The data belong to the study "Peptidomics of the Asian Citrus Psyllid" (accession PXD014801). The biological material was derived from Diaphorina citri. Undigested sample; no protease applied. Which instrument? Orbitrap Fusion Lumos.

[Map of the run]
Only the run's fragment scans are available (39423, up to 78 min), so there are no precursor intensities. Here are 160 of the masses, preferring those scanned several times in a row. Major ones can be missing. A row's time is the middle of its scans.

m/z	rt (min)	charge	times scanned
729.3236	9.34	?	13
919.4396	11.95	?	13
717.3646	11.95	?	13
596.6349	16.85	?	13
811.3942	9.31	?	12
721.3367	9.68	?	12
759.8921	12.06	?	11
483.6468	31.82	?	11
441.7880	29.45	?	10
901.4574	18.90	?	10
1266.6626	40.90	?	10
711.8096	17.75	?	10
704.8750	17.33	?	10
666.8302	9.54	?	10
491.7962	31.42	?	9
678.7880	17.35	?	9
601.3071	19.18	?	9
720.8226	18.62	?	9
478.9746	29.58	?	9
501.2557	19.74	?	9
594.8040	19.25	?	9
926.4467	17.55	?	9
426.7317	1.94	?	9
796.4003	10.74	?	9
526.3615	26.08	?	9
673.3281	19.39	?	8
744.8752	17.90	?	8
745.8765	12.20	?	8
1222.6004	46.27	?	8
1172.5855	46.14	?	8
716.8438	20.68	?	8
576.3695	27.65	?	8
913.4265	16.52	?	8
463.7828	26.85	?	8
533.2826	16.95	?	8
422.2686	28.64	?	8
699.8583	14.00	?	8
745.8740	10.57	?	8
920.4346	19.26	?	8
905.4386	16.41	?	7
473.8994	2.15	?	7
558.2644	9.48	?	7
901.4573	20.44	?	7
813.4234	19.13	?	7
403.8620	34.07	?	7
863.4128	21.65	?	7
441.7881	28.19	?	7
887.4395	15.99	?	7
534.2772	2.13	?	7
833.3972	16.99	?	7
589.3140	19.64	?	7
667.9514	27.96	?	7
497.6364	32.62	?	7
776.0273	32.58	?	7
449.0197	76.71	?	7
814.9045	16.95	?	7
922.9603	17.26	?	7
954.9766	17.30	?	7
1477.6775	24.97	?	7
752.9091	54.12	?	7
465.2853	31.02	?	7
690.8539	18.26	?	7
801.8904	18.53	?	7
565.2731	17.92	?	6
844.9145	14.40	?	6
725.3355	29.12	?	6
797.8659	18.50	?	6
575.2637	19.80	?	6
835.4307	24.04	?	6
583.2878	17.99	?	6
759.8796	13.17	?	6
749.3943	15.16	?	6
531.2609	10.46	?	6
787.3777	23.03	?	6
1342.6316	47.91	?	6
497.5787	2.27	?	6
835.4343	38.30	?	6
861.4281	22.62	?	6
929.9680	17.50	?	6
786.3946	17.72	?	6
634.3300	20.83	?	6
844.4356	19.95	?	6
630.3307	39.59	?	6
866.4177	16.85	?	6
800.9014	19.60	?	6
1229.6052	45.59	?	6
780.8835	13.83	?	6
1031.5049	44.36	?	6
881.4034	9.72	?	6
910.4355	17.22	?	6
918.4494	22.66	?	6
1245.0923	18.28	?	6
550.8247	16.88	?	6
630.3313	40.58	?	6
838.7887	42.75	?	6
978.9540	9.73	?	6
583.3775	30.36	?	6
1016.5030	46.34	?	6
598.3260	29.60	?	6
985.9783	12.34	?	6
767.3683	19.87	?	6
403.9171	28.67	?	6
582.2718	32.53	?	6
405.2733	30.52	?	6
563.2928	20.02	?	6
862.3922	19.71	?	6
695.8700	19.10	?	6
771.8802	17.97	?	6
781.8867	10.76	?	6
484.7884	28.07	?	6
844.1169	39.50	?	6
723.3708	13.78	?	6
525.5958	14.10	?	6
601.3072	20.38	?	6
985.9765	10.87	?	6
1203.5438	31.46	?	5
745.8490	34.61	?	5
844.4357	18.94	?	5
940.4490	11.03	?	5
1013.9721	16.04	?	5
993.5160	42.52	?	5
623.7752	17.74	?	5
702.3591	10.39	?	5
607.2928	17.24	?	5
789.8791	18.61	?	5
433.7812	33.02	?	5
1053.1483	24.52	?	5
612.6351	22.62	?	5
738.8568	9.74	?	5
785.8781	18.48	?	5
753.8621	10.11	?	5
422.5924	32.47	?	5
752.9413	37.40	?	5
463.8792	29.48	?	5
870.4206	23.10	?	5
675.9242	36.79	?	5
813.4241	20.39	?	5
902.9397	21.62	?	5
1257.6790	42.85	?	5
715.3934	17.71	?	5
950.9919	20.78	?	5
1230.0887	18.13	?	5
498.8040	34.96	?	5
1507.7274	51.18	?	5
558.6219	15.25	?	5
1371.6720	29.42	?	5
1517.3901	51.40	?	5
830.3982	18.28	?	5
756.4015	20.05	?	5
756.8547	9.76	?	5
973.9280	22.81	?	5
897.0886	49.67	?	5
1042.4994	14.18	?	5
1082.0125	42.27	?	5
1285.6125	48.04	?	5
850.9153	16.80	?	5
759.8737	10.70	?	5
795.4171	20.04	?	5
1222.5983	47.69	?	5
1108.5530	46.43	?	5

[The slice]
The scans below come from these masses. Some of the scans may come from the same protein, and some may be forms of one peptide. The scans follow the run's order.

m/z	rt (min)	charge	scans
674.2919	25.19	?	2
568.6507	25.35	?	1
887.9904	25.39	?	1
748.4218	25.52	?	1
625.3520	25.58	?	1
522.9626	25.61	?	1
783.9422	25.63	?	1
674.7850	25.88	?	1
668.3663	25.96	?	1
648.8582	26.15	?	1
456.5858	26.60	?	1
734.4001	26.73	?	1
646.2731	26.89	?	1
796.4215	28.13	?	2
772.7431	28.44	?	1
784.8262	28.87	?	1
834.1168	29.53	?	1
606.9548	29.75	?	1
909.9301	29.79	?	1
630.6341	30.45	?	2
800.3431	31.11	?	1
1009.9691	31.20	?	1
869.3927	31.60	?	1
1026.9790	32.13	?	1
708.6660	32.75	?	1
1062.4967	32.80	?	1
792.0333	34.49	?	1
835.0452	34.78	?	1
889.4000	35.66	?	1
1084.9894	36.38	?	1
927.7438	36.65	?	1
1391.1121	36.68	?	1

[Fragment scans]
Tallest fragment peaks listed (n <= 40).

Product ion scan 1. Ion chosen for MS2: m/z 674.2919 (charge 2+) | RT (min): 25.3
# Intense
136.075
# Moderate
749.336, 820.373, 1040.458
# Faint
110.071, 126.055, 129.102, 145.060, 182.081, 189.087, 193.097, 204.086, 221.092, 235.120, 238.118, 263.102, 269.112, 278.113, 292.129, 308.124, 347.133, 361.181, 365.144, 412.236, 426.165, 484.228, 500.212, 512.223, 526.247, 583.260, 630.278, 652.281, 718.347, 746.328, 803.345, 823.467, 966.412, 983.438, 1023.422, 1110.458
Candidate sequences:
#1 SGYGYAPHGGYYG-(-0.98) (confident, 99%)
Ion assignments: y2 (238.118) | y6 (652.281) | y7 (749.336) | y8 (820.373) | y9 (983.438) | y10 (1040.458) | b2 (145.060) | b3 (308.124) | b4 (365.144) | b11 (1110.458) | b4-H2O (347.133) | int GY-CO (193.097) | int GY (221.092) | int PH (235.120) | int GYG (278.113) | int GYA (292.129) | int PHGGY (512.223) | H immonium (110.071) | Y immonium (136.075)

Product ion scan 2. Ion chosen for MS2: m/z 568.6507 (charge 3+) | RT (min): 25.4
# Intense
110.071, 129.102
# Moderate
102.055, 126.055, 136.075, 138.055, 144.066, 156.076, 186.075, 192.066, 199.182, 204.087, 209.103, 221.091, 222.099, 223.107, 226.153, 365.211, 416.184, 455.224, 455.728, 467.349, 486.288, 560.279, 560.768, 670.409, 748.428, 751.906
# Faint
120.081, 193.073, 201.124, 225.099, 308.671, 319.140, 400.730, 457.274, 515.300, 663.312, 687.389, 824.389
Candidate sequences:
#1 HAKAAHLALKSAVSHY (probable, 90%)
Ion assignments: y2 (319.140) | y6 (663.312) | y14++ (748.428) | b2 (209.103) | b6++ (308.671) | b7++ (365.211) | b8++ (400.730) | b9++ (457.274) | H immonium (110.071) | Y immonium (136.075)

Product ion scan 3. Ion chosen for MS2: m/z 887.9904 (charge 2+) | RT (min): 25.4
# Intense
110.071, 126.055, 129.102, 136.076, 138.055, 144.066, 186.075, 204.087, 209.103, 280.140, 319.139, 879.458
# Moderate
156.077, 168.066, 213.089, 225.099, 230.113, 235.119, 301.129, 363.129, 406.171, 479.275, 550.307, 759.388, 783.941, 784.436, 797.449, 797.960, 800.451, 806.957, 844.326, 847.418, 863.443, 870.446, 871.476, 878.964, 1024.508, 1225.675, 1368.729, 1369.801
Compared with scan 2, this peptide measures about 71.04 Da heavier. The peaks in common include that scan's y2. Moved by the same mass, divided by the ion's charge: that scan's b2 to 280.140 (b3 here), y14++ to 783.941 (y15++ here).
Candidate sequences:
#1 AHAKAAHLALKSAVSHY (confident, 99%)
Ion assignments: y2 (319.139) | y3 (406.171) | y11 (1225.675) | y15++ (783.941) | b2 (209.103) | b3 (280.140) | b5 (479.275) | b6 (550.307) | b8 (800.451) | b14 (1369.801) | b16++ (797.449) | y2-H2O (301.129) | int SH (225.099) | H immonium (110.071) | Y immonium (136.076) | y15++ M+1 (784.436)

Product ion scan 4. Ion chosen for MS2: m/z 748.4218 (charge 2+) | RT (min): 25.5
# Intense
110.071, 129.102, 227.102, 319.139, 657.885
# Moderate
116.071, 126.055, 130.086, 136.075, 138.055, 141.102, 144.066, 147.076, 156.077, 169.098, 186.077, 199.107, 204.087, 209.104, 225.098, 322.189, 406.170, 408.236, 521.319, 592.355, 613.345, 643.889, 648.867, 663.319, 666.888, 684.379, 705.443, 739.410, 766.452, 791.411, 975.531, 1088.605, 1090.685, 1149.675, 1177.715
Compared with scan 3, this peptide measures about 279.14 Da lighter. Recurring here: that scan's y2 and y3. Moved by the same mass, divided by the ion's charge: that scan's b8 to 521.319 (b5 here), b14 to 1090.685 (b11 here), b16++ to 657.885 (b13++ here).
Candidate sequences:
#1 KAAHLALKSAVSHY (confident, 99%)
Ion assignments: y2 (319.139) | y3 (406.170) | y6 (663.319) | y7 (791.411) | y9 (975.531) | y10 (1088.605) | y11++ (613.345) | y12++ (648.867) | y13++ (684.379) | b4 (408.236) | b5 (521.319) | b6 (592.355) | b7 (705.443) | b11 (1090.685) | b12 (1177.715) | b13++ (657.885) | precursor-H2O++ (739.410) | int AH (209.104) | int SH (225.098) | int AHL (322.189) | H immonium (110.071) | Y immonium (136.075)

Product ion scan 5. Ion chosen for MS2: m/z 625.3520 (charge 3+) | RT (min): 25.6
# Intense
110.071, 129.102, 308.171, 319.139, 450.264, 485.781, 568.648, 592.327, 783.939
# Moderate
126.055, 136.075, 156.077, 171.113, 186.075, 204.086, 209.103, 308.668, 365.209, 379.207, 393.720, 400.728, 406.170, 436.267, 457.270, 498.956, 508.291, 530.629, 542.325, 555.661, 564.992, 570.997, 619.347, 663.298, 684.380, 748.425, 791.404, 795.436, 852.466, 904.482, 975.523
Compared with scan 3, this peptide measures about 99.07 Da heavier. Shared peaks include scan 3's y2, y3 and y15++. Shifted by that mass: scan 3's b2 to 308.171 (b3 here), b3 to 379.207 (b4 here).
Candidate sequences:
#1 VAHAKAAHLALKSAVSHY (confident, 99%)
Ion assignments: y2 (319.139) | y3 (406.170) | y6 (663.298) | y7 (791.404) | y8 (904.482) | y9 (975.523) | y13++ (684.380) | y14++ (748.425) | y15++ (783.939) | y16++ (852.466) | y16+++ (568.648) | y17+++ (592.327) | b2 (171.113) | b3 (308.171) | b4 (379.207) | b8++ (393.720) | b9++ (450.264) | b10++ (485.781) | b11++ (542.325) | precursor-H2O+++ (619.347) | int AH (209.103) | H immonium (110.071) | Y immonium (136.075)

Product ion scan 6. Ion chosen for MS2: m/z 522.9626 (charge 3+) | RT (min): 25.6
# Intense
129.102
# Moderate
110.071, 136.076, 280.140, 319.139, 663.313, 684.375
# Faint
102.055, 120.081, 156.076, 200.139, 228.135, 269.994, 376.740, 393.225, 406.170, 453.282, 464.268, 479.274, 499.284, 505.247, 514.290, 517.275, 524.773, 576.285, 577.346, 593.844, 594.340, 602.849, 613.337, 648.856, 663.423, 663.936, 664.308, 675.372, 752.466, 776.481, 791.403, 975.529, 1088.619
Relative to scan 4, the neutral mass is about 71.04 Da heavier. Recurring here: that scan's y3, y6, y7, y9, y10, y11++, y12++ and y13++. Shifted by that mass: that scan's b4 to 479.274 (b5 here), b7 to 776.481 (b8 here).
Candidate sequences:
#1 AKAAHLALKSAVSHY (confident, 99%)
Ion assignments: y2 (319.139) | y3 (406.170) | y4 (505.247) | y5 (576.285) | y6 (663.313) | y7 (791.403) | y9 (975.529) | y10 (1088.619) | y11++ (613.337) | y12++ (648.856) | y13++ (684.375) | y14+++ (499.284) | b2 (200.139) | b5 (479.274) | b8 (776.481) | y13-H2O++ (675.372) | int AAH (280.140) | int AAHL (393.225) | H immonium (110.071) | Y immonium (136.076)

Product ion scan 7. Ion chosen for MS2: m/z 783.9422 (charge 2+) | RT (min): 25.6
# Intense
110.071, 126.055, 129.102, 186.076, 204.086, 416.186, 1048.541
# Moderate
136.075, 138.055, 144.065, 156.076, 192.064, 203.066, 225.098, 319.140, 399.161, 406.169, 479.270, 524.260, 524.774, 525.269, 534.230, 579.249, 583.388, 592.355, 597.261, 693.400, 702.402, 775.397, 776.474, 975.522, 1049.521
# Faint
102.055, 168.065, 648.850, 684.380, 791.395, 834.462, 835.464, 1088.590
Same neutral mass as scan 6, at another charge and at about the same time. Shared peaks include that scan's b5, b8, y2, y3, y7, y9, y12++ and y13++.
Candidate sequences:
#1 AKAAHLALKSAVSHY (confident, 98%)
Ion assignments: y2 (319.140) | y3 (406.169) | y7 (791.395) | y9 (975.522) | y10 (1088.590) | y12++ (648.850) | y13++ (684.380) | b5 (479.270) | b6 (592.355) | b8 (776.474) | b14++ (693.400) | H immonium (110.071) | Y immonium (136.075)

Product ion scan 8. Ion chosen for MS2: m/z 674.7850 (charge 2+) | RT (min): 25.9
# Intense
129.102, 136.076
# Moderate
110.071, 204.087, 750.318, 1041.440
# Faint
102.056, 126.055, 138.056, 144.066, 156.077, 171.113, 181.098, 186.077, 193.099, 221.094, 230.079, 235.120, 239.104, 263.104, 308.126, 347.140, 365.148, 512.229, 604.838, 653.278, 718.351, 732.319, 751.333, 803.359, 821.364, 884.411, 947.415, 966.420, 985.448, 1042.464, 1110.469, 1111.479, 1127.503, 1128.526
Against scan 1, the neutral mass is about 0.99 Da heavier. The peaks in common include scan 1's b3, b4 and b11. Shifted by that mass: scan 1's y2 to 239.104, y6 to 653.278, y7 to 750.318, y8 to 821.364, y10 to 1041.440.
Candidate sequences:
#1 SGYGYAPHGGYYG (confident, 99%)
Ion assignments: y2 (239.104) | y6 (653.278) | y7 (750.318) | y8 (821.364) | y10 (1041.440) | b3 (308.126) | b4 (365.148) | b10 (947.415) | b11 (1110.469) | y2-H2O (221.094) | b4-H2O (347.140) | int PH (235.120) | int PHGGY (512.229) | H immonium (110.071) | Y immonium (136.076) | b11 M+1 (1111.479)

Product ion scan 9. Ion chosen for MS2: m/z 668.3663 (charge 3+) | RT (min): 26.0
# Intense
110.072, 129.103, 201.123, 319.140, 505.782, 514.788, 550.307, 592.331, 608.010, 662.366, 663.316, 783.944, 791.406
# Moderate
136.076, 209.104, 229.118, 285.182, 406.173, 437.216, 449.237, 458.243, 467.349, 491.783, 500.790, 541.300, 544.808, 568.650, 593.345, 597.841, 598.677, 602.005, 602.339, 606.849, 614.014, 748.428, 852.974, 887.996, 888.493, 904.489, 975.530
Relative to scan 5, the neutral mass is about 129.04 Da heavier. Shared peaks include that scan's y3, y7, y8, y9, y14++, y15++, y16+++ and y17+++. Shifted by that mass, divided by the ion's charge: scan 5's b3 to 437.216 (b4 here), b8++ to 458.243 (b9++ here), b9++ to 514.788 (b10++ here), b10++ to 550.307 (b11++ here), b11++ to 606.849 (b12++ here).
Candidate sequences:
#1 EVAHAKAAHLALKSAVSHY (confident, 99%)
Ion assignments: y2 (319.140) | y3 (406.173) | y6 (663.316) | y7 (791.406) | y8 (904.489) | y9 (975.530) | y10++ (544.808) | y14++ (748.428) | y15++ (783.944) | y16+++ (568.650) | y17++ (887.996) | y17+++ (592.331) | b2 (229.118) | b4 (437.216) | b9++ (458.243) | b10++ (514.788) | b11++ (550.307) | b12++ (606.849) | b9-H2O++ (449.237) | b10-H2O++ (505.782) | b11-H2O++ (541.300) | b12-H2O++ (597.841) | a2 (201.123) | precursor-H2O+++ (662.366) | int AH (209.104) | H immonium (110.072) | Y immonium (136.076) | y17++ M+1 (888.493)

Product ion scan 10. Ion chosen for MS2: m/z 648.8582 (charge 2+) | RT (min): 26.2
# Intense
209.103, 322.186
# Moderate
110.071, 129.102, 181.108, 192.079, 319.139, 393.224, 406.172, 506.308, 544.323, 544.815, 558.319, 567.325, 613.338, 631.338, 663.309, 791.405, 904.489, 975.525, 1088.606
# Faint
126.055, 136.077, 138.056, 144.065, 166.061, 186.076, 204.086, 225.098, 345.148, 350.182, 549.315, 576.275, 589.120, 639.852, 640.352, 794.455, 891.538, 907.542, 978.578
Compared with scan 4, the neutral mass is about 199.13 Da lighter. Recurring here: that scan's y2, y3, y6, y7, y9, y10 and y11++. Moved by the same mass: scan 4's b4 to 209.103 (b2 here), b5 to 322.186 (b3 here), b6 to 393.224 (b4 here), b7 to 506.308 (b5 here), b11 to 891.538 (b9 here).
Candidate sequences:
#1 AHLALKSAVSHY (confident, 99%)
Ion assignments: y2 (319.139) | y3 (406.172) | y5 (576.275) | y6 (663.309) | y7 (791.405) | y8 (904.489) | y9 (975.525) | y10 (1088.606) | y11++ (613.338) | b2 (209.103) | b3 (322.186) | b4 (393.224) | b5 (506.308) | b9 (891.538) | b10 (978.578) | b11++ (558.319) | b11-H2O++ (549.315) | a2 (181.108) | precursor-H2O++ (639.852) | int SH (225.098) | H immonium (110.071) | Y immonium (136.077) | precursor-H2O++ M+1 (640.352)

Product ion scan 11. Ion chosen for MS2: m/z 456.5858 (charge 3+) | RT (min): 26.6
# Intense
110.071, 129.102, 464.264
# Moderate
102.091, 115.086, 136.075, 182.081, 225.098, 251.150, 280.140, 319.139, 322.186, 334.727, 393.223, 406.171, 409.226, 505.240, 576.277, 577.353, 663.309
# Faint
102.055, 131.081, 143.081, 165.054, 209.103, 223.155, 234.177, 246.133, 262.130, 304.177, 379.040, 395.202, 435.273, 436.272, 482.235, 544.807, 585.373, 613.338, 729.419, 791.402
Relative to scan 10, this peptide measures about 71.03 Da heavier. Shared peaks include scan 10's y2, y3, y5, y6, y7 and y11++. Moved by the same mass: that scan's b2 to 280.140 (b3 here), b3 to 393.223 (b4 here), b4 to 464.264 (b5 here).
Candidate sequences:
#1 AAHLALKSAVSHY (confident, 99%)
Ion assignments: y1 (182.081) | y2 (319.139) | y3 (406.171) | y4 (505.240) | y5 (576.277) | y6 (663.309) | y7 (791.402) | y10++ (544.807) | y11++ (613.338) | y11+++ (409.226) | b2 (143.081) | b3 (280.140) | b4 (393.223) | b5 (464.264) | b3-H2O (262.130) | a2 (115.086) | int AH (209.103) | int HL-CO (223.155) | int SH (225.098) | int HL (251.150) | int AHL (322.186) | int AVSH (395.202) | int HLAL (435.273) | H immonium (110.071) | Y immonium (136.075)

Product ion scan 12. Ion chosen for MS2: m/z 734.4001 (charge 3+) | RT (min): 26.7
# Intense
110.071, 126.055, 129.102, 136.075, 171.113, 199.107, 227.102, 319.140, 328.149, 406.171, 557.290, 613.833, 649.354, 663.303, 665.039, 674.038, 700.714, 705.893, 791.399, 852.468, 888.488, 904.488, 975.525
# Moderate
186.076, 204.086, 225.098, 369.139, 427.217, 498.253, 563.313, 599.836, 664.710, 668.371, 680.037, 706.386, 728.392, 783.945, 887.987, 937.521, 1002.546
Compared with scan 9, the neutral mass is about 198.10 Da heavier. Recurring here: that scan's y2, y3, y6, y7, y8, y9, y15++ and y17++. Shifted by that mass, divided by the ion's charge: scan 9's b2 to 427.217 (b4 here), b9++ to 557.290 (b11++ here), b10++ to 613.833 (b12++ here), b11++ to 649.354 (b13++ here), b12++ to 705.893 (b14++ here).
Candidate sequences:
#1 TPEVAHAKAAHLALKSAVSHY (confident, 99%)
Ion assignments: y2 (319.140) | y3 (406.171) | y6 (663.303) | y7 (791.399) | y8 (904.488) | y9 (975.525) | y15++ (783.945) | y16++ (852.468) | y17++ (887.987) | y18++ (937.521) | y20+++ (700.714) | b2 (199.107) | b3 (328.149) | b4 (427.217) | b5 (498.253) | b11++ (557.290) | b12++ (613.833) | b13++ (649.354) | b14++ (705.893) | a2 (171.113) | precursor-H2O+++ (728.392) | int SH (225.098) | int PE (227.102) | H immonium (110.071) | Y immonium (136.075) | y17++ M+1 (888.488)

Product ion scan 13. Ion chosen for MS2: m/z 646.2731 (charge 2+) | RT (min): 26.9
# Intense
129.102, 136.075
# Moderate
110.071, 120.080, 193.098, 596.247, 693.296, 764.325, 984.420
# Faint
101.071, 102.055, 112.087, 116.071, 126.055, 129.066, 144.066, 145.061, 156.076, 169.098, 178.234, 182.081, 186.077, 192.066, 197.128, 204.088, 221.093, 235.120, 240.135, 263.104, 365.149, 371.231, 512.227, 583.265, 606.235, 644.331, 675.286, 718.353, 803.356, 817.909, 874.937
Relative to scan 8, the neutral mass is about 57.02 Da lighter. Shared peaks include that scan's b4. Moved by the same mass: that scan's y2 to 182.081 (y1 here), y6 to 596.247 (y5 here), y7 to 693.296 (y6 here), y8 to 764.325 (y7 here), y10 to 984.420 (y9 here).
Candidate sequences:
#1 SGYGYAPHGGYY (confident, 99%)
Ion assignments: y1 (182.081) | y5 (596.247) | y6 (693.296) | y7 (764.325) | y9 (984.420) | b2 (145.061) | b4 (365.149) | int AP (169.098) | int GY-CO (193.098) | int GY (221.093) | int PH (235.120) | int PHGGY (512.227) | H immonium (110.071) | Y immonium (136.075)

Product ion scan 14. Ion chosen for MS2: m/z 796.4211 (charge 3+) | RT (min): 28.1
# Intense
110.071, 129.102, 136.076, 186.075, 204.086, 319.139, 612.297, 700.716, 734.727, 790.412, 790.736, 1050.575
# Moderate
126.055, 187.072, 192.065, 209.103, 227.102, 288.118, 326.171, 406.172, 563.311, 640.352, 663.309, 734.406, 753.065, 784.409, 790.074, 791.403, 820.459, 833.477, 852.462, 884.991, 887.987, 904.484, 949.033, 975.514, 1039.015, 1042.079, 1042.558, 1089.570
Against scan 12, the neutral mass is about 186.06 Da heavier. Shared peaks include that scan's y2, y3, y6, y7, y8, y16++, y17++ and y20+++.
Candidate sequences:
#1 ADTPEVAHAKAAHLALKSAVSHY (probable, 90%)
Ion assignments: y2 (319.139) | y3 (406.172) | y6 (663.309) | y7 (791.403) | y8 (904.484) | y16++ (852.462) | y17++ (887.987) | y20++ (1050.575) | y20+++ (700.716) | b2 (187.072) | b3 (288.118) | precursor-H2O+++ (790.412) | precursor-NH3+++ (790.736) | int AH (209.103) | int PE (227.102) | int PEV (326.171) | H immonium (110.071) | Y immonium (136.076)

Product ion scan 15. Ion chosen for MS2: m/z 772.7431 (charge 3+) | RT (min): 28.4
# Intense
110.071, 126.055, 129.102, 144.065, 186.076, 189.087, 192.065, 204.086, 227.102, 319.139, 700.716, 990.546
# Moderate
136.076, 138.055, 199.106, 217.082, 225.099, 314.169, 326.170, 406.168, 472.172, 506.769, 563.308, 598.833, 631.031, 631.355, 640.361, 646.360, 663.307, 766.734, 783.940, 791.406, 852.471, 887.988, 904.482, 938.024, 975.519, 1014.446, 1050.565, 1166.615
Relative to scan 14, the neutral mass is about 71.03 Da lighter. Recurring here: scan 14's y3, y6, y7, y8, y16++, y17++, y20++ and y20+++. Shifted by that mass: that scan's b3 to 217.082 (b2 here).
Candidate sequences:
#1 DTPEVAHAKAAHLALKSAVSHY (probable, 90%)
Ion assignments: y2 (319.139) | y3 (406.168) | y6 (663.307) | y7 (791.406) | y8 (904.482) | y9 (975.519) | y15++ (783.940) | y16++ (852.471) | y17++ (887.988) | y20++ (1050.565) | y20+++ (700.716) | b2 (217.082) | b20-H2O++ (990.546) | a2 (189.087) | precursor-H2O+++ (766.734) | int PEV (326.170) | H immonium (110.071) | Y immonium (136.076)

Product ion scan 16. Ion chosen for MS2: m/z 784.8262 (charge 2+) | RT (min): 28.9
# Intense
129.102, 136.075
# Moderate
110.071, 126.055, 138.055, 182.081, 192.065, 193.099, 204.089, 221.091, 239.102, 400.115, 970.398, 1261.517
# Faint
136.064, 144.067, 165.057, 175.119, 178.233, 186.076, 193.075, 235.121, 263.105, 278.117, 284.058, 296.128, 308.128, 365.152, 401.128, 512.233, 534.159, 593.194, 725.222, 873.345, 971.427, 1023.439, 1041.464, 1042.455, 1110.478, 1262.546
Compared with scan 8, this peptide measures about 220.08 Da heavier. The peaks in common include that scan's b3, b4 and b11. Moved by the same mass: that scan's y6 to 873.345 (y8 here), y7 to 970.398 (y9 here), y10 to 1261.517 (y12 here).
Candidate sequences:
#1 SGYGYAPHGGYYGGY (confident, 99%)
Ion assignments: y1 (182.081) | y2 (239.102) | y3 (296.128) | y8 (873.345) | y9 (970.398) | y12 (1261.517) | b3 (308.128) | b4 (365.152) | b11 (1110.478) | y2-H2O (221.091) | H immonium (110.071) | Y immonium (136.075)

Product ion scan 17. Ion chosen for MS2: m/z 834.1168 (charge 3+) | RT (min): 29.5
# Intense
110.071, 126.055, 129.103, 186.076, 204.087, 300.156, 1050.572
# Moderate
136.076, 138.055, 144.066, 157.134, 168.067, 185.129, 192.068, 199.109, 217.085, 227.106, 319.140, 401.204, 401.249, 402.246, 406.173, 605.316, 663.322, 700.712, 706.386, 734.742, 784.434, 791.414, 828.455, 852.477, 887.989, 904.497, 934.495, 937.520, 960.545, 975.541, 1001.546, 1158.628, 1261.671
Compared with scan 14, the neutral mass is about 113.09 Da heavier. Shared peaks include scan 14's y2, y3, y6, y7, y8, y16++, y17++ and y20++. Moved by the same mass: scan 14's b2 to 300.156 (b3 here), b3 to 401.204 (b4 here).
Candidate sequences:
#1 LADTPEVAHAKAAHLALKSAVSHY (confident, 99%)
Ion assignments: y2 (319.140) | y3 (406.173) | y6 (663.322) | y7 (791.414) | y8 (904.497) | y9 (975.541) | y16++ (852.477) | y17++ (887.989) | y18++ (937.520) | y20++ (1050.572) | y22++ (1158.628) | b2 (185.129) | b3 (300.156) | b4 (401.204) | a2 (157.134) | precursor-NH3+++ (828.455) | int TP (199.109) | H immonium (110.071) | Y immonium (136.076)

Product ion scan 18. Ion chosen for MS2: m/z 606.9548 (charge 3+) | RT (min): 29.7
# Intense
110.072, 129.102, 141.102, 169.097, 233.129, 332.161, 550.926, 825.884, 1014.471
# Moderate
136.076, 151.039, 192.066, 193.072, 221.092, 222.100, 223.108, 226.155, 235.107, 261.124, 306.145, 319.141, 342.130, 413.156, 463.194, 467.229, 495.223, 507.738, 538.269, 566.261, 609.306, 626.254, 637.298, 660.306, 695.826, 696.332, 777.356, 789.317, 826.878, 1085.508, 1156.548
Candidate sequences:
#1 PAPYAYAAPKYYGSHY (confident, 99%)
Ion assignments: y2 (319.141) | y4 (463.194) | y5 (626.254) | y6 (789.317) | y8 (1014.471) | y8++ (507.738) | y9 (1085.508) | y10 (1156.548) | y11++ (660.306) | y12++ (695.826) | y13++ (777.356) | y14++ (825.884) | y14+++ (550.926) | b2 (169.097) | a2 (141.102) | int YG (221.092) | int PK (226.155) | int PY-CO (233.129) | int YA (235.107) | int PY (261.124) | int AYA (306.145) | int APY (332.161) | int PYAY (495.223) | int PYAYA (566.261) | int PKYYG (609.306) | int PYAYAA (637.298) | int PKYYGS (696.332) | H immonium (110.072) | Y immonium (136.076)

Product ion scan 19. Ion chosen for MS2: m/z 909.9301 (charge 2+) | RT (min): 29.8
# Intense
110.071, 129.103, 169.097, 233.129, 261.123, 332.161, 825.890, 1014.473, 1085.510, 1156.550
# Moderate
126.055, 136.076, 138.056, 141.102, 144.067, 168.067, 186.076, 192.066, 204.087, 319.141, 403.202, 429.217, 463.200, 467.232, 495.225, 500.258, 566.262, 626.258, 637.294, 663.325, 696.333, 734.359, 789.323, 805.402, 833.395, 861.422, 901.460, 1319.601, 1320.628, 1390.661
The same neutral mass as scan 18, at another charge and at about the same time. Recurring here: that scan's y2, y4, y5, y6, y8, y9, y10 and y14++.
Candidate sequences:
#1 PAPYAYAAPKYYGSHY (confident, 99%)
Ion assignments: y2 (319.141) | y4 (463.200) | y5 (626.258) | y6 (789.323) | y8 (1014.473) | y9 (1085.510) | y10 (1156.550) | y11 (1319.601) | y12 (1390.661) | y14++ (825.890) | y15++ (861.422) | b2 (169.097) | b4 (429.217) | b5 (500.258) | b6 (663.325) | b7 (734.359) | b8 (805.402) | a2 (141.102) | int PY-CO (233.129) | int PY (261.123) | int APY (332.161) | int APYA (403.202) | int PYAY (495.225) | int PYAYA (566.262) | H immonium (110.071) | Y immonium (136.076)

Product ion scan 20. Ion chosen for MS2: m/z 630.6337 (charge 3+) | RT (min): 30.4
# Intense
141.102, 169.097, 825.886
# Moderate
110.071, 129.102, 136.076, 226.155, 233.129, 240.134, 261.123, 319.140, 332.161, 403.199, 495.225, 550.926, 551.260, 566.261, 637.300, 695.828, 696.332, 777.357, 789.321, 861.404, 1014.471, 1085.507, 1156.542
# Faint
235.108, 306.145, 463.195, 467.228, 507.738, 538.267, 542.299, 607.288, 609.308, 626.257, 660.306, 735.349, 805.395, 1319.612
Compared with scan 19, the neutral mass is about 71.03 Da heavier. Recurring here: scan 19's y5, y6, y8, y9, y10, y11, y14++ and y15++. Moved by the same mass: that scan's b2 to 240.134 (b3 here), b7 to 805.395 (b8 here).
Candidate sequences:
#1 APAPYAYAAPKYYGSHY (confident, 99%)
Ion assignments: y2 (319.140) | y4 (463.195) | y5 (626.257) | y6 (789.321) | y8 (1014.471) | y8++ (507.738) | y9 (1085.507) | y10 (1156.542) | y11 (1319.612) | y11++ (660.306) | y12++ (695.828) | y13++ (777.357) | y14++ (825.886) | y14+++ (550.926) | y15++ (861.404) | b2 (169.097) | b3 (240.134) | b8 (805.395) | a2 (141.102) | int PK (226.155) | int PY-CO (233.129) | int YA (235.108) | int PY (261.123) | int AYA (306.145) | int APY (332.161) | int APYA (403.199) | int PYAY (495.225) | int PYAYA (566.261) | int PKYYG (609.308) | int PYAYAA (637.300) | int PKYYGS (696.332) | H immonium (110.071) | Y immonium (136.076) | y14+++ M+1 (551.260)

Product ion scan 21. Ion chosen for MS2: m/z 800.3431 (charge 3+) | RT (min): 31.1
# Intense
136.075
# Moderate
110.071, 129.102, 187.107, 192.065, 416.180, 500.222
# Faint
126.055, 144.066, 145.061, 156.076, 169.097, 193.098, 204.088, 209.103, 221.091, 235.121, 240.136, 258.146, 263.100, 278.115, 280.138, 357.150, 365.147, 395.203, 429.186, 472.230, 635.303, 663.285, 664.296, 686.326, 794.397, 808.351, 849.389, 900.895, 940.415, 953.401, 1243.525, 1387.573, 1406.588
Candidate sequences:
#1 SGYGYAPHGGYYGGYYGYAHAPA (probable, 90%)
Ion assignments: y2 (187.107) | y3 (258.146) | y4 (395.203) | y7 (686.326) | y8 (849.389) | y17++ (900.895) | b2 (145.061) | b4 (365.147) | b14 (1387.573) | y2-H2O (169.097) | y3-H2O (240.136) | int GY-CO (193.098) | int AH (209.103) | int GY (221.091) | int PH (235.121) | int GYG (278.115) | int AHA (280.138) | int GYAH (429.186) | H immonium (110.071) | Y immonium (136.075)

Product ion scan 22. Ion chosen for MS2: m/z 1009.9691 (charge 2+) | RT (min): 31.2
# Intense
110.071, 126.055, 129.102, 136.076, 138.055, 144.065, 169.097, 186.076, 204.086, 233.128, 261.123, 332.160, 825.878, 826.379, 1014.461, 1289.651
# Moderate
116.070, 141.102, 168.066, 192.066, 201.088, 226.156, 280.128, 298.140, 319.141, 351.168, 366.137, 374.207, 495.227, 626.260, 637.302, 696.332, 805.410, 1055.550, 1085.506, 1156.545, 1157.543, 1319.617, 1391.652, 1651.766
Compared with scan 20, this peptide measures about 129.04 Da heavier. Shared peaks include scan 20's y2, y5, y8, y9, y10, y11 and y14++. Moved by the same mass: scan 20's b2 to 298.140 (b3 here).
Candidate sequences:
#1 EAPAPYAYAAPKYYGSHY (confident, 99%)
Ion assignments: y2 (319.141) | y5 (626.260) | y8 (1014.461) | y9 (1085.506) | y10 (1156.545) | y11 (1319.617) | y14++ (825.878) | b2 (201.088) | b3 (298.140) | b3-H2O (280.128) | b4-H2O (351.168) | int APY (332.160) | int PYAY (495.227) | int PYAYAA (637.302) | int PKYYGS (696.332) | H immonium (110.071) | Y immonium (136.076) | y14++ M+1 (826.379) | y10 M+1 (1157.543)

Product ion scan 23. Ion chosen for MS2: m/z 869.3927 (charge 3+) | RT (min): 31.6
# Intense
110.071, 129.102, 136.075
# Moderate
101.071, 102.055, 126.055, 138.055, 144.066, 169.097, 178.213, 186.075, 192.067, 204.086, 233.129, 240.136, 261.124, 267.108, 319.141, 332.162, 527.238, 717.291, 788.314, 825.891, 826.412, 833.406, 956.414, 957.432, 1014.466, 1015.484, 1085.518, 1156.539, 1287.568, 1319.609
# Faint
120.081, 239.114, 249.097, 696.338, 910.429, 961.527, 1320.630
Compared with scan 22, the neutral mass is about 587.23 Da heavier. Shared peaks include scan 22's y2, y8, y9, y10, y11 and y14++. Shifted by that mass: that scan's b2 to 788.314 (b7 here).
Candidate sequences:
#1 HESYAEAPAPYAYAAPKYYGSHY (probable, 90%)
Ion assignments: y2 (319.141) | y8 (1014.466) | y9 (1085.518) | y10 (1156.539) | y11 (1319.609) | y14++ (825.891) | b2 (267.108) | b6 (717.291) | b7 (788.314) | b9 (956.414) | b10++ (527.238) | b12 (1287.568) | b2-H2O (249.097) | a2 (239.114) | int AP (169.097) | int PY-CO (233.129) | int APA (240.136) | int PY (261.124) | int APY (332.162) | int PKYYGS (696.338) | E immonium (102.055) | H immonium (110.071) | Y immonium (136.075)

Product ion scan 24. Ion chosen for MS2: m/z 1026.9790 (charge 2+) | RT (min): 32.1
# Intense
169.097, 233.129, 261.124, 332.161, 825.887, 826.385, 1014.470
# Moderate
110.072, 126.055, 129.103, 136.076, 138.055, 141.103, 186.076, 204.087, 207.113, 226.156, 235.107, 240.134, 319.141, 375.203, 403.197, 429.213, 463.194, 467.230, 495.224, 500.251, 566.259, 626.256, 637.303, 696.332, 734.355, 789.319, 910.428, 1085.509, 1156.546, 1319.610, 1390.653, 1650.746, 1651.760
Compared with scan 20, the neutral mass is about 163.06 Da heavier. The peaks in common include that scan's y4, y5, y6, y8, y9, y10, y11 and y14++. Moved by the same mass: that scan's b2 to 332.161 (b3 here), b3 to 403.197 (b4 here).
Candidate sequences:
#1 YAPAPYAYAAPKYYGSHY (confident, 99%)
Ion assignments: y2 (319.141) | y4 (463.194) | y5 (626.256) | y6 (789.319) | y8 (1014.470) | y9 (1085.509) | y10 (1156.546) | y11 (1319.610) | y12 (1390.653) | y14 (1650.746) | y14++ (825.887) | b2 (235.107) | b3 (332.161) | b4 (403.197) | b5 (500.251) | b7 (734.355) | a2 (207.113) | a4 (375.203) | int AP-CO (141.103) | int AP (169.097) | int PK (226.156) | int PY-CO (233.129) | int APA (240.134) | int PY (261.124) | int PAPY (429.213) | int PYAY (495.224) | int PYAYA (566.259) | int PYAYAA (637.303) | int PKYYGS (696.332) | H immonium (110.072) | Y immonium (136.076) | y14++ M+1 (826.385) | y14 M+1 (1651.760)

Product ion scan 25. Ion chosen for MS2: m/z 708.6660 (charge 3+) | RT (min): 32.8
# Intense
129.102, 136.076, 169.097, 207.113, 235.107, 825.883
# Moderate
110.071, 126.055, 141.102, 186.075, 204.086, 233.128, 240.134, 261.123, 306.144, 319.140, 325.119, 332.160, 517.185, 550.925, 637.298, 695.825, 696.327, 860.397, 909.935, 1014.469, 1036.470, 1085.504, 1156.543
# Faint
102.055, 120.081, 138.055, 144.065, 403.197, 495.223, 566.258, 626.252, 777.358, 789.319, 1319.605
Against scan 24, this peptide measures about 71.03 Da heavier. Shared peaks include that scan's y2, y5, y6, y8, y9, y10, y11 and y14++. Shifted by that mass: scan 24's b2 to 306.144 (b3 here), b3 to 403.197 (b4 here).
Candidate sequences:
#1 AYAPAPYAYAAPKYYGSHY (confident, 99%)
Ion assignments: y2 (319.140) | y5 (626.252) | y6 (789.319) | y8 (1014.469) | y9 (1085.504) | y10 (1156.543) | y11 (1319.605) | y12++ (695.825) | y13++ (777.358) | y14++ (825.883) | y16++ (909.935) | b2 (235.107) | b3 (306.144) | b4 (403.197) | a2 (207.113) | int AP-CO (141.102) | int AP (169.097) | int PY-CO (233.128) | int APA (240.134) | int PY (261.123) | int YAP (332.160) | int PYAY (495.223) | int PYAYA (566.258) | int PYAYAA (637.298) | H immonium (110.071) | Y immonium (136.076) | y12++ M+1 (696.327)

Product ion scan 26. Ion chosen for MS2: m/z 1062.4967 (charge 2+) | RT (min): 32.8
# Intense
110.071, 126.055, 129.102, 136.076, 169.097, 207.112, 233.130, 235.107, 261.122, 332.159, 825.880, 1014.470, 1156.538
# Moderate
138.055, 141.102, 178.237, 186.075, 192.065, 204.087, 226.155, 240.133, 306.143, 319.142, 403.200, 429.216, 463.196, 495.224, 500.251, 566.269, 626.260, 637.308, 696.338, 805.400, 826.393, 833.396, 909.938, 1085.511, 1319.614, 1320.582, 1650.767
The same neutral mass as scan 25, at another charge and at about the same time. Recurring here: scan 25's y2, y5, y8, y9, y10, y11, y14++ and y16++.
Candidate sequences:
#1 AYAPAPYAYAAPKYYGSHY (confident, 99%)
Ion assignments: y2 (319.142) | y4 (463.196) | y5 (626.260) | y8 (1014.470) | y9 (1085.511) | y10 (1156.538) | y11 (1319.614) | y14 (1650.767) | y14++ (825.880) | y16++ (909.938) | b2 (235.107) | b3 (306.143) | b4 (403.200) | b8 (805.400) | a2 (207.112) | int AP-CO (141.102) | int AP (169.097) | int PK (226.155) | int APA (240.133) | int YAP (332.159) | int PAPY (429.216) | int PYAY (495.224) | int PAPYA (500.251) | int PKYYGS (696.338) | H immonium (110.071) | Y immonium (136.076)

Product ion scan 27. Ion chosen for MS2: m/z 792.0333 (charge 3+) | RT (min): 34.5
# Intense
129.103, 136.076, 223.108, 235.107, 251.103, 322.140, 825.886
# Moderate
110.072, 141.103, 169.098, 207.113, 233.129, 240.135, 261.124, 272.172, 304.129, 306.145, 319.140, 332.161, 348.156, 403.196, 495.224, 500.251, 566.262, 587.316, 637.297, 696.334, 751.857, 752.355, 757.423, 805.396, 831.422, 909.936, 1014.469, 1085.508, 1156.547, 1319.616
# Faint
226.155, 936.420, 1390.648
Compared with scan 26, this peptide measures about 250.10 Da heavier. The peaks in common include scan 26's y2, y8, y9, y10, y11, y14++ and y16++.
Candidate sequences:
#1 SYAYAPAPYAYAAPKYYGSHY (confident, 99%)
Ion assignments: y2 (319.140) | y8 (1014.469) | y9 (1085.508) | y10 (1156.547) | y11 (1319.616) | y12 (1390.648) | y14++ (825.886) | y16++ (909.936) | b2 (251.103) | b3 (322.140) | b3-H2O (304.129) | a2 (223.108) | int AP-CO (141.103) | int AP (169.098) | int YA-CO (207.113) | int PK (226.155) | int PY-CO (233.129) | int YA (235.107) | int APA (240.135) | int PY (261.124) | int AYA (306.145) | int YAP (332.161) | int AYAP (403.196) | int PYAY (495.224) | int PAPYA (500.251) | int PYAYA (566.262) | int PYAYAA (637.297) | int PKYYGS (696.334) | H immonium (110.072) | Y immonium (136.076)

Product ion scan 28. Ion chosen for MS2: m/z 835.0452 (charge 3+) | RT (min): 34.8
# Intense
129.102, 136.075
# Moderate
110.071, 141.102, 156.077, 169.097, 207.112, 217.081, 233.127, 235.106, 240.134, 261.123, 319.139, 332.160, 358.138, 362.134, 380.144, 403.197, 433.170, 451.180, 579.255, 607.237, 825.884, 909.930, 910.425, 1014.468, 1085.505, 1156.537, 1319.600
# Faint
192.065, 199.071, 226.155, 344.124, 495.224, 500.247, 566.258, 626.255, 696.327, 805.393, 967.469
Against scan 27, this peptide measures about 129.04 Da heavier. Recurring here: scan 27's y2, y8, y9, y10, y11, y14++ and y16++. Shifted by that mass: that scan's b2 to 380.144 (b3 here), b3 to 451.180 (b4 here).
Candidate sequences:
#1 ESYAYAPAPYAYAAPKYYGSHY (confident, 99%)
Ion assignments: y2 (319.139) | y5 (626.255) | y8 (1014.468) | y9 (1085.505) | y10 (1156.537) | y11 (1319.600) | y14++ (825.884) | y16++ (909.930) | b2 (217.081) | b3 (380.144) | b4 (451.180) | b2-H2O (199.071) | b3-H2O (362.134) | b4-H2O (433.170) | int AP-CO (141.102) | int AP (169.097) | int YA-CO (207.112) | int PK (226.155) | int PY-CO (233.127) | int YA (235.106) | int APA (240.134) | int PY (261.123) | int YAP (332.160) | int AYAP (403.197) | int PYAY (495.224) | int PAPYA (500.247) | int PYAYA (566.258) | H immonium (110.071) | Y immonium (136.075) | y16++ M+1 (910.425)

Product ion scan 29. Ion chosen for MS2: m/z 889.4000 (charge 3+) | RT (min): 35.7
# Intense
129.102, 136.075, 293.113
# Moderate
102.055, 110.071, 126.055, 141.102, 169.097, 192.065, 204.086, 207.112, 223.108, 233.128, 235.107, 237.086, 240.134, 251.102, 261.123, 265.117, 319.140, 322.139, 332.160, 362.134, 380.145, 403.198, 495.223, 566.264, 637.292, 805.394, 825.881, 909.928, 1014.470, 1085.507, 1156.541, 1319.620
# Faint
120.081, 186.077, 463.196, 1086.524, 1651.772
Compared with scan 28, the neutral mass is about 163.06 Da heavier. The peaks in common include scan 28's y2, y8, y9, y10, y11, y14++ and y16++. Shifted by that mass: that scan's b2 to 380.145 (b3 here).
Candidate sequences:
#1 YESYAYAPAPYAYAAPKYYGSHY (probable, 90%)
Ion assignments: y2 (319.140) | y4 (463.196) | y8 (1014.470) | y9 (1085.507) | y10 (1156.541) | y11 (1319.620) | y14++ (825.881) | y16++ (909.928) | b2 (293.113) | b3 (380.145) | b3-H2O (362.134) | a2 (265.117) | int AP-CO (141.102) | int AP (169.097) | int YA-CO (207.112) | int SY-CO (223.108) | int PY-CO (233.128) | int YA (235.107) | int APA (240.134) | int SY (251.102) | int PY (261.123) | int SYA (322.139) | int YAP (332.160) | int AYAP (403.198) | int PYAY (495.223) | int PYAYA (566.264) | E immonium (102.055) | H immonium (110.071) | Y immonium (136.075)

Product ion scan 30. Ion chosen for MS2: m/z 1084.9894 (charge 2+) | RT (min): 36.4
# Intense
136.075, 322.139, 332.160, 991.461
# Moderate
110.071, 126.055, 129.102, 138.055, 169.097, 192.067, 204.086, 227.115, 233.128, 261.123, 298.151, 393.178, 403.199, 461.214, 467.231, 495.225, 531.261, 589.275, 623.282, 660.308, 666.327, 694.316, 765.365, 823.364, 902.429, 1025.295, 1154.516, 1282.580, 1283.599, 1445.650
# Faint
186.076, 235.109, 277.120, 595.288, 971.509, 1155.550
Candidate sequences:
#1 SAYAPYAYGAYPAYAGAYAHA (confident, 99%)
Ion assignments: y2 (227.115) | y3 (298.151) | y4 (461.214) | y6 (589.275) | y7 (660.308) | y8 (823.364) | y10 (991.461) | y11 (1154.516) | y13 (1282.580) | y14 (1445.650) | b3 (322.139) | b4 (393.178) | int AP (169.097) | int PY-CO (233.128) | int AY (235.109) | int PY (261.123) | int YAP (332.160) | int AYAP (403.199) | int YAPY (495.225) | int PYAYGA (623.282) | H immonium (110.071) | Y immonium (136.075)

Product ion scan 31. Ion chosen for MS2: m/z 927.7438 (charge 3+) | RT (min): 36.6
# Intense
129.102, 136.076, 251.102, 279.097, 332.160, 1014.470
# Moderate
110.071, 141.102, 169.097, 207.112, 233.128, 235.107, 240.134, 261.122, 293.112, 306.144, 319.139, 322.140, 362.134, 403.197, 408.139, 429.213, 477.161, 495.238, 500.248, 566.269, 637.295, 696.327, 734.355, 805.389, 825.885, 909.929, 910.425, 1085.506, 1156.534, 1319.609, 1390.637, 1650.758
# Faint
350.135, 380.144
Against scan 29, the neutral mass is about 115.03 Da heavier. The peaks in common include scan 29's y2, y8, y9, y10, y11, y14++ and y16++. Moved by the same mass: scan 29's b2 to 408.139 (b3 here).
Candidate sequences:
#1 DYESYAYAPAPYAYAAPKYYGSHY (probable, 90%)
Ion assignments: y2 (319.139) | y8 (1014.470) | y9 (1085.506) | y10 (1156.534) | y11 (1319.609) | y12 (1390.637) | y14 (1650.758) | y14++ (825.885) | y16++ (909.929) | b2 (279.097) | b3 (408.139) | b4-H2O (477.161) | a2 (251.102) | a3 (380.144) | int AP-CO (141.102) | int AP (169.097) | int YA-CO (207.112) | int PY-CO (233.128) | int YA (235.107) | int APA (240.134) | int PY (261.122) | int YE (293.112) | int AYA (306.144) | int SYA (322.140) | int YAP (332.160) | int AYAP (403.197) | int PAPY (429.213) | int PAPYA (500.248) | int PYAYAA (637.295) | H immonium (110.071) | Y immonium (136.076) | y16++ M+1 (910.425)

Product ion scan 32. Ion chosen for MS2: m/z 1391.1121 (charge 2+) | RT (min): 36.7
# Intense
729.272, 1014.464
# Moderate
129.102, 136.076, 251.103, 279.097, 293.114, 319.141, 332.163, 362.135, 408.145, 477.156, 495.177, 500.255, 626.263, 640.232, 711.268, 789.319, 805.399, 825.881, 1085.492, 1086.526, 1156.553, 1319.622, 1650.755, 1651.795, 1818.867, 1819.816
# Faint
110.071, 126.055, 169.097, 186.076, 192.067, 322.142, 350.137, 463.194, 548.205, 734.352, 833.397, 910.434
Same neutral mass as scan 31, in a different charge state and at about the same time. The peaks in common include scan 31's b3, y2, y8, y9, y10, y11, y14 and y14++.
Candidate sequences:
#1 DYESYAYAPAPYAYAAPKYYGSHY (confident, 99%)
Ion assignments: y2 (319.141) | y4 (463.194) | y5 (626.263) | y6 (789.319) | y8 (1014.464) | y9 (1085.492) | y10 (1156.553) | y11 (1319.622) | y14 (1650.755) | y14++ (825.881) | y16 (1818.867) | b2 (279.097) | b3 (408.145) | b4 (495.177) | b6 (729.272) | b4-H2O (477.156) | b5-H2O (640.232) | b6-H2O (711.268) | a2 (251.103) | int AP (169.097) | int YE (293.114) | int SYA (322.142) | int YAP (332.163) | H immonium (110.071) | Y immonium (136.076)

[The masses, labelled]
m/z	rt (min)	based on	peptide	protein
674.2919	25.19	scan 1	SGYGYAPHGGYYG-(-0.98)	RNA-binding protein 14-like (A0A3Q0J847)
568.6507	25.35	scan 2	HAKAAHLALKSAVSHY	RNA-binding protein 14-like (A0A3Q0J847)
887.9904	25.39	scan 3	AHAKAAHLALKSAVSHY	RNA-binding protein 14-like (A0A3Q0J847)
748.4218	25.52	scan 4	KAAHLALKSAVSHY	RNA-binding protein 14-like (A0A3Q0J847)
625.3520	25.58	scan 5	VAHAKAAHLALKSAVSHY	RNA-binding protein 14-like (A0A3Q0J847)
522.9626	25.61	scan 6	AKAAHLALKSAVSHY	RNA-binding protein 14-like (A0A3Q0J847)
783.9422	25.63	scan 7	AKAAHLALKSAVSHY	RNA-binding protein 14-like (A0A3Q0J847)
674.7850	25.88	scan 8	SGYGYAPHGGYYG	RNA-binding protein 14-like (A0A3Q0J847)
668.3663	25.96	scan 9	EVAHAKAAHLALKSAVSHY	RNA-binding protein 14-like (A0A3Q0J847)
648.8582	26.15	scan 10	AHLALKSAVSHY	RNA-binding protein 14-like (A0A3Q0J847)
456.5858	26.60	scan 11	AAHLALKSAVSHY	RNA-binding protein 14-like (A0A3Q0J847)
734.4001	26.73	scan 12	TPEVAHAKAAHLALKSAVSHY	RNA-binding protein 14-like (A0A3Q0J847)
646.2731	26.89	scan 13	SGYGYAPHGGYY	RNA-binding protein 14-like (A0A3Q0J847)
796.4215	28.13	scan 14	ADTPEVAHAKAAHLALKSAVSHY	RNA-binding protein 14-like (A0A3Q0J847)
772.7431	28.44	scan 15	DTPEVAHAKAAHLALKSAVSHY	RNA-binding protein 14-like (A0A3Q0J847)
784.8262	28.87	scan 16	SGYGYAPHGGYYGGY	RNA-binding protein 14-like (A0A3Q0J847)
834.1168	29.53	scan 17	LADTPEVAHAKAAHLALKSAVSHY	RNA-binding protein 14-like (A0A3Q0J847)
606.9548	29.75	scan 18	PAPYAYAAPKYYGSHY	RNA-binding protein 14-like (A0A3Q0J847)
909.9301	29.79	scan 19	PAPYAYAAPKYYGSHY	RNA-binding protein 14-like (A0A3Q0J847)
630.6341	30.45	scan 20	APAPYAYAAPKYYGSHY	RNA-binding protein 14-like (A0A3Q0J847)
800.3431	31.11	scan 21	SGYGYAPHGGYYGGYYGYAHAPA	RNA-binding protein 14-like (A0A3Q0J847)
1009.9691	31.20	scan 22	EAPAPYAYAAPKYYGSHY	a variant or close relative of RNA-binding protein 14-like (A0A3Q0J847)
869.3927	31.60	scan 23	HESYAEAPAPYAYAAPKYYGSHY	a variant or close relative of RNA-binding protein 14-like (A0A3Q0J847)
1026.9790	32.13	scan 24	YAPAPYAYAAPKYYGSHY	RNA-binding protein 14-like (A0A3Q0J847)
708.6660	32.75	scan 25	AYAPAPYAYAAPKYYGSHY	RNA-binding protein 14-like (A0A3Q0J847)
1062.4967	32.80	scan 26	AYAPAPYAYAAPKYYGSHY	RNA-binding protein 14-like (A0A3Q0J847)
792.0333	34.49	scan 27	SYAYAPAPYAYAAPKYYGSHY	RNA-binding protein 14-like (A0A3Q0J847)
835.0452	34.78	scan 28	ESYAYAPAPYAYAAPKYYGSHY	RNA-binding protein 14-like (A0A3Q0J847)
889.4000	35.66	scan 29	YESYAYAPAPYAYAAPKYYGSHY	RNA-binding protein 14-like (A0A3Q0J847)
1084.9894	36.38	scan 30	SAYAPYAYGAYPAYAGAYAHA	a variant or close relative of RNA-binding protein 14-like (A0A3Q0J847)
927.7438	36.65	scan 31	DYESYAYAPAPYAYAAPKYYGSHY	RNA-binding protein 14-like (A0A3Q0J847)
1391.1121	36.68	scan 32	DYESYAYAPAPYAYAAPKYYGSHY	RNA-binding protein 14-like (A0A3Q0J847)

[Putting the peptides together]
- Scans 1, 2, 3, 4, 5, 6, 7, 8, 9, 10, 11, 12, 13, 14, 15, 16, 17, 18, 19, 20, 21, 22, 23, 24, 25, 26, 27, 28, 29, 30, 31 and 32: 27 peptides of RNA-binding protein 14-like (LOC103514029, A0A3Q0J847) or of its close relatives.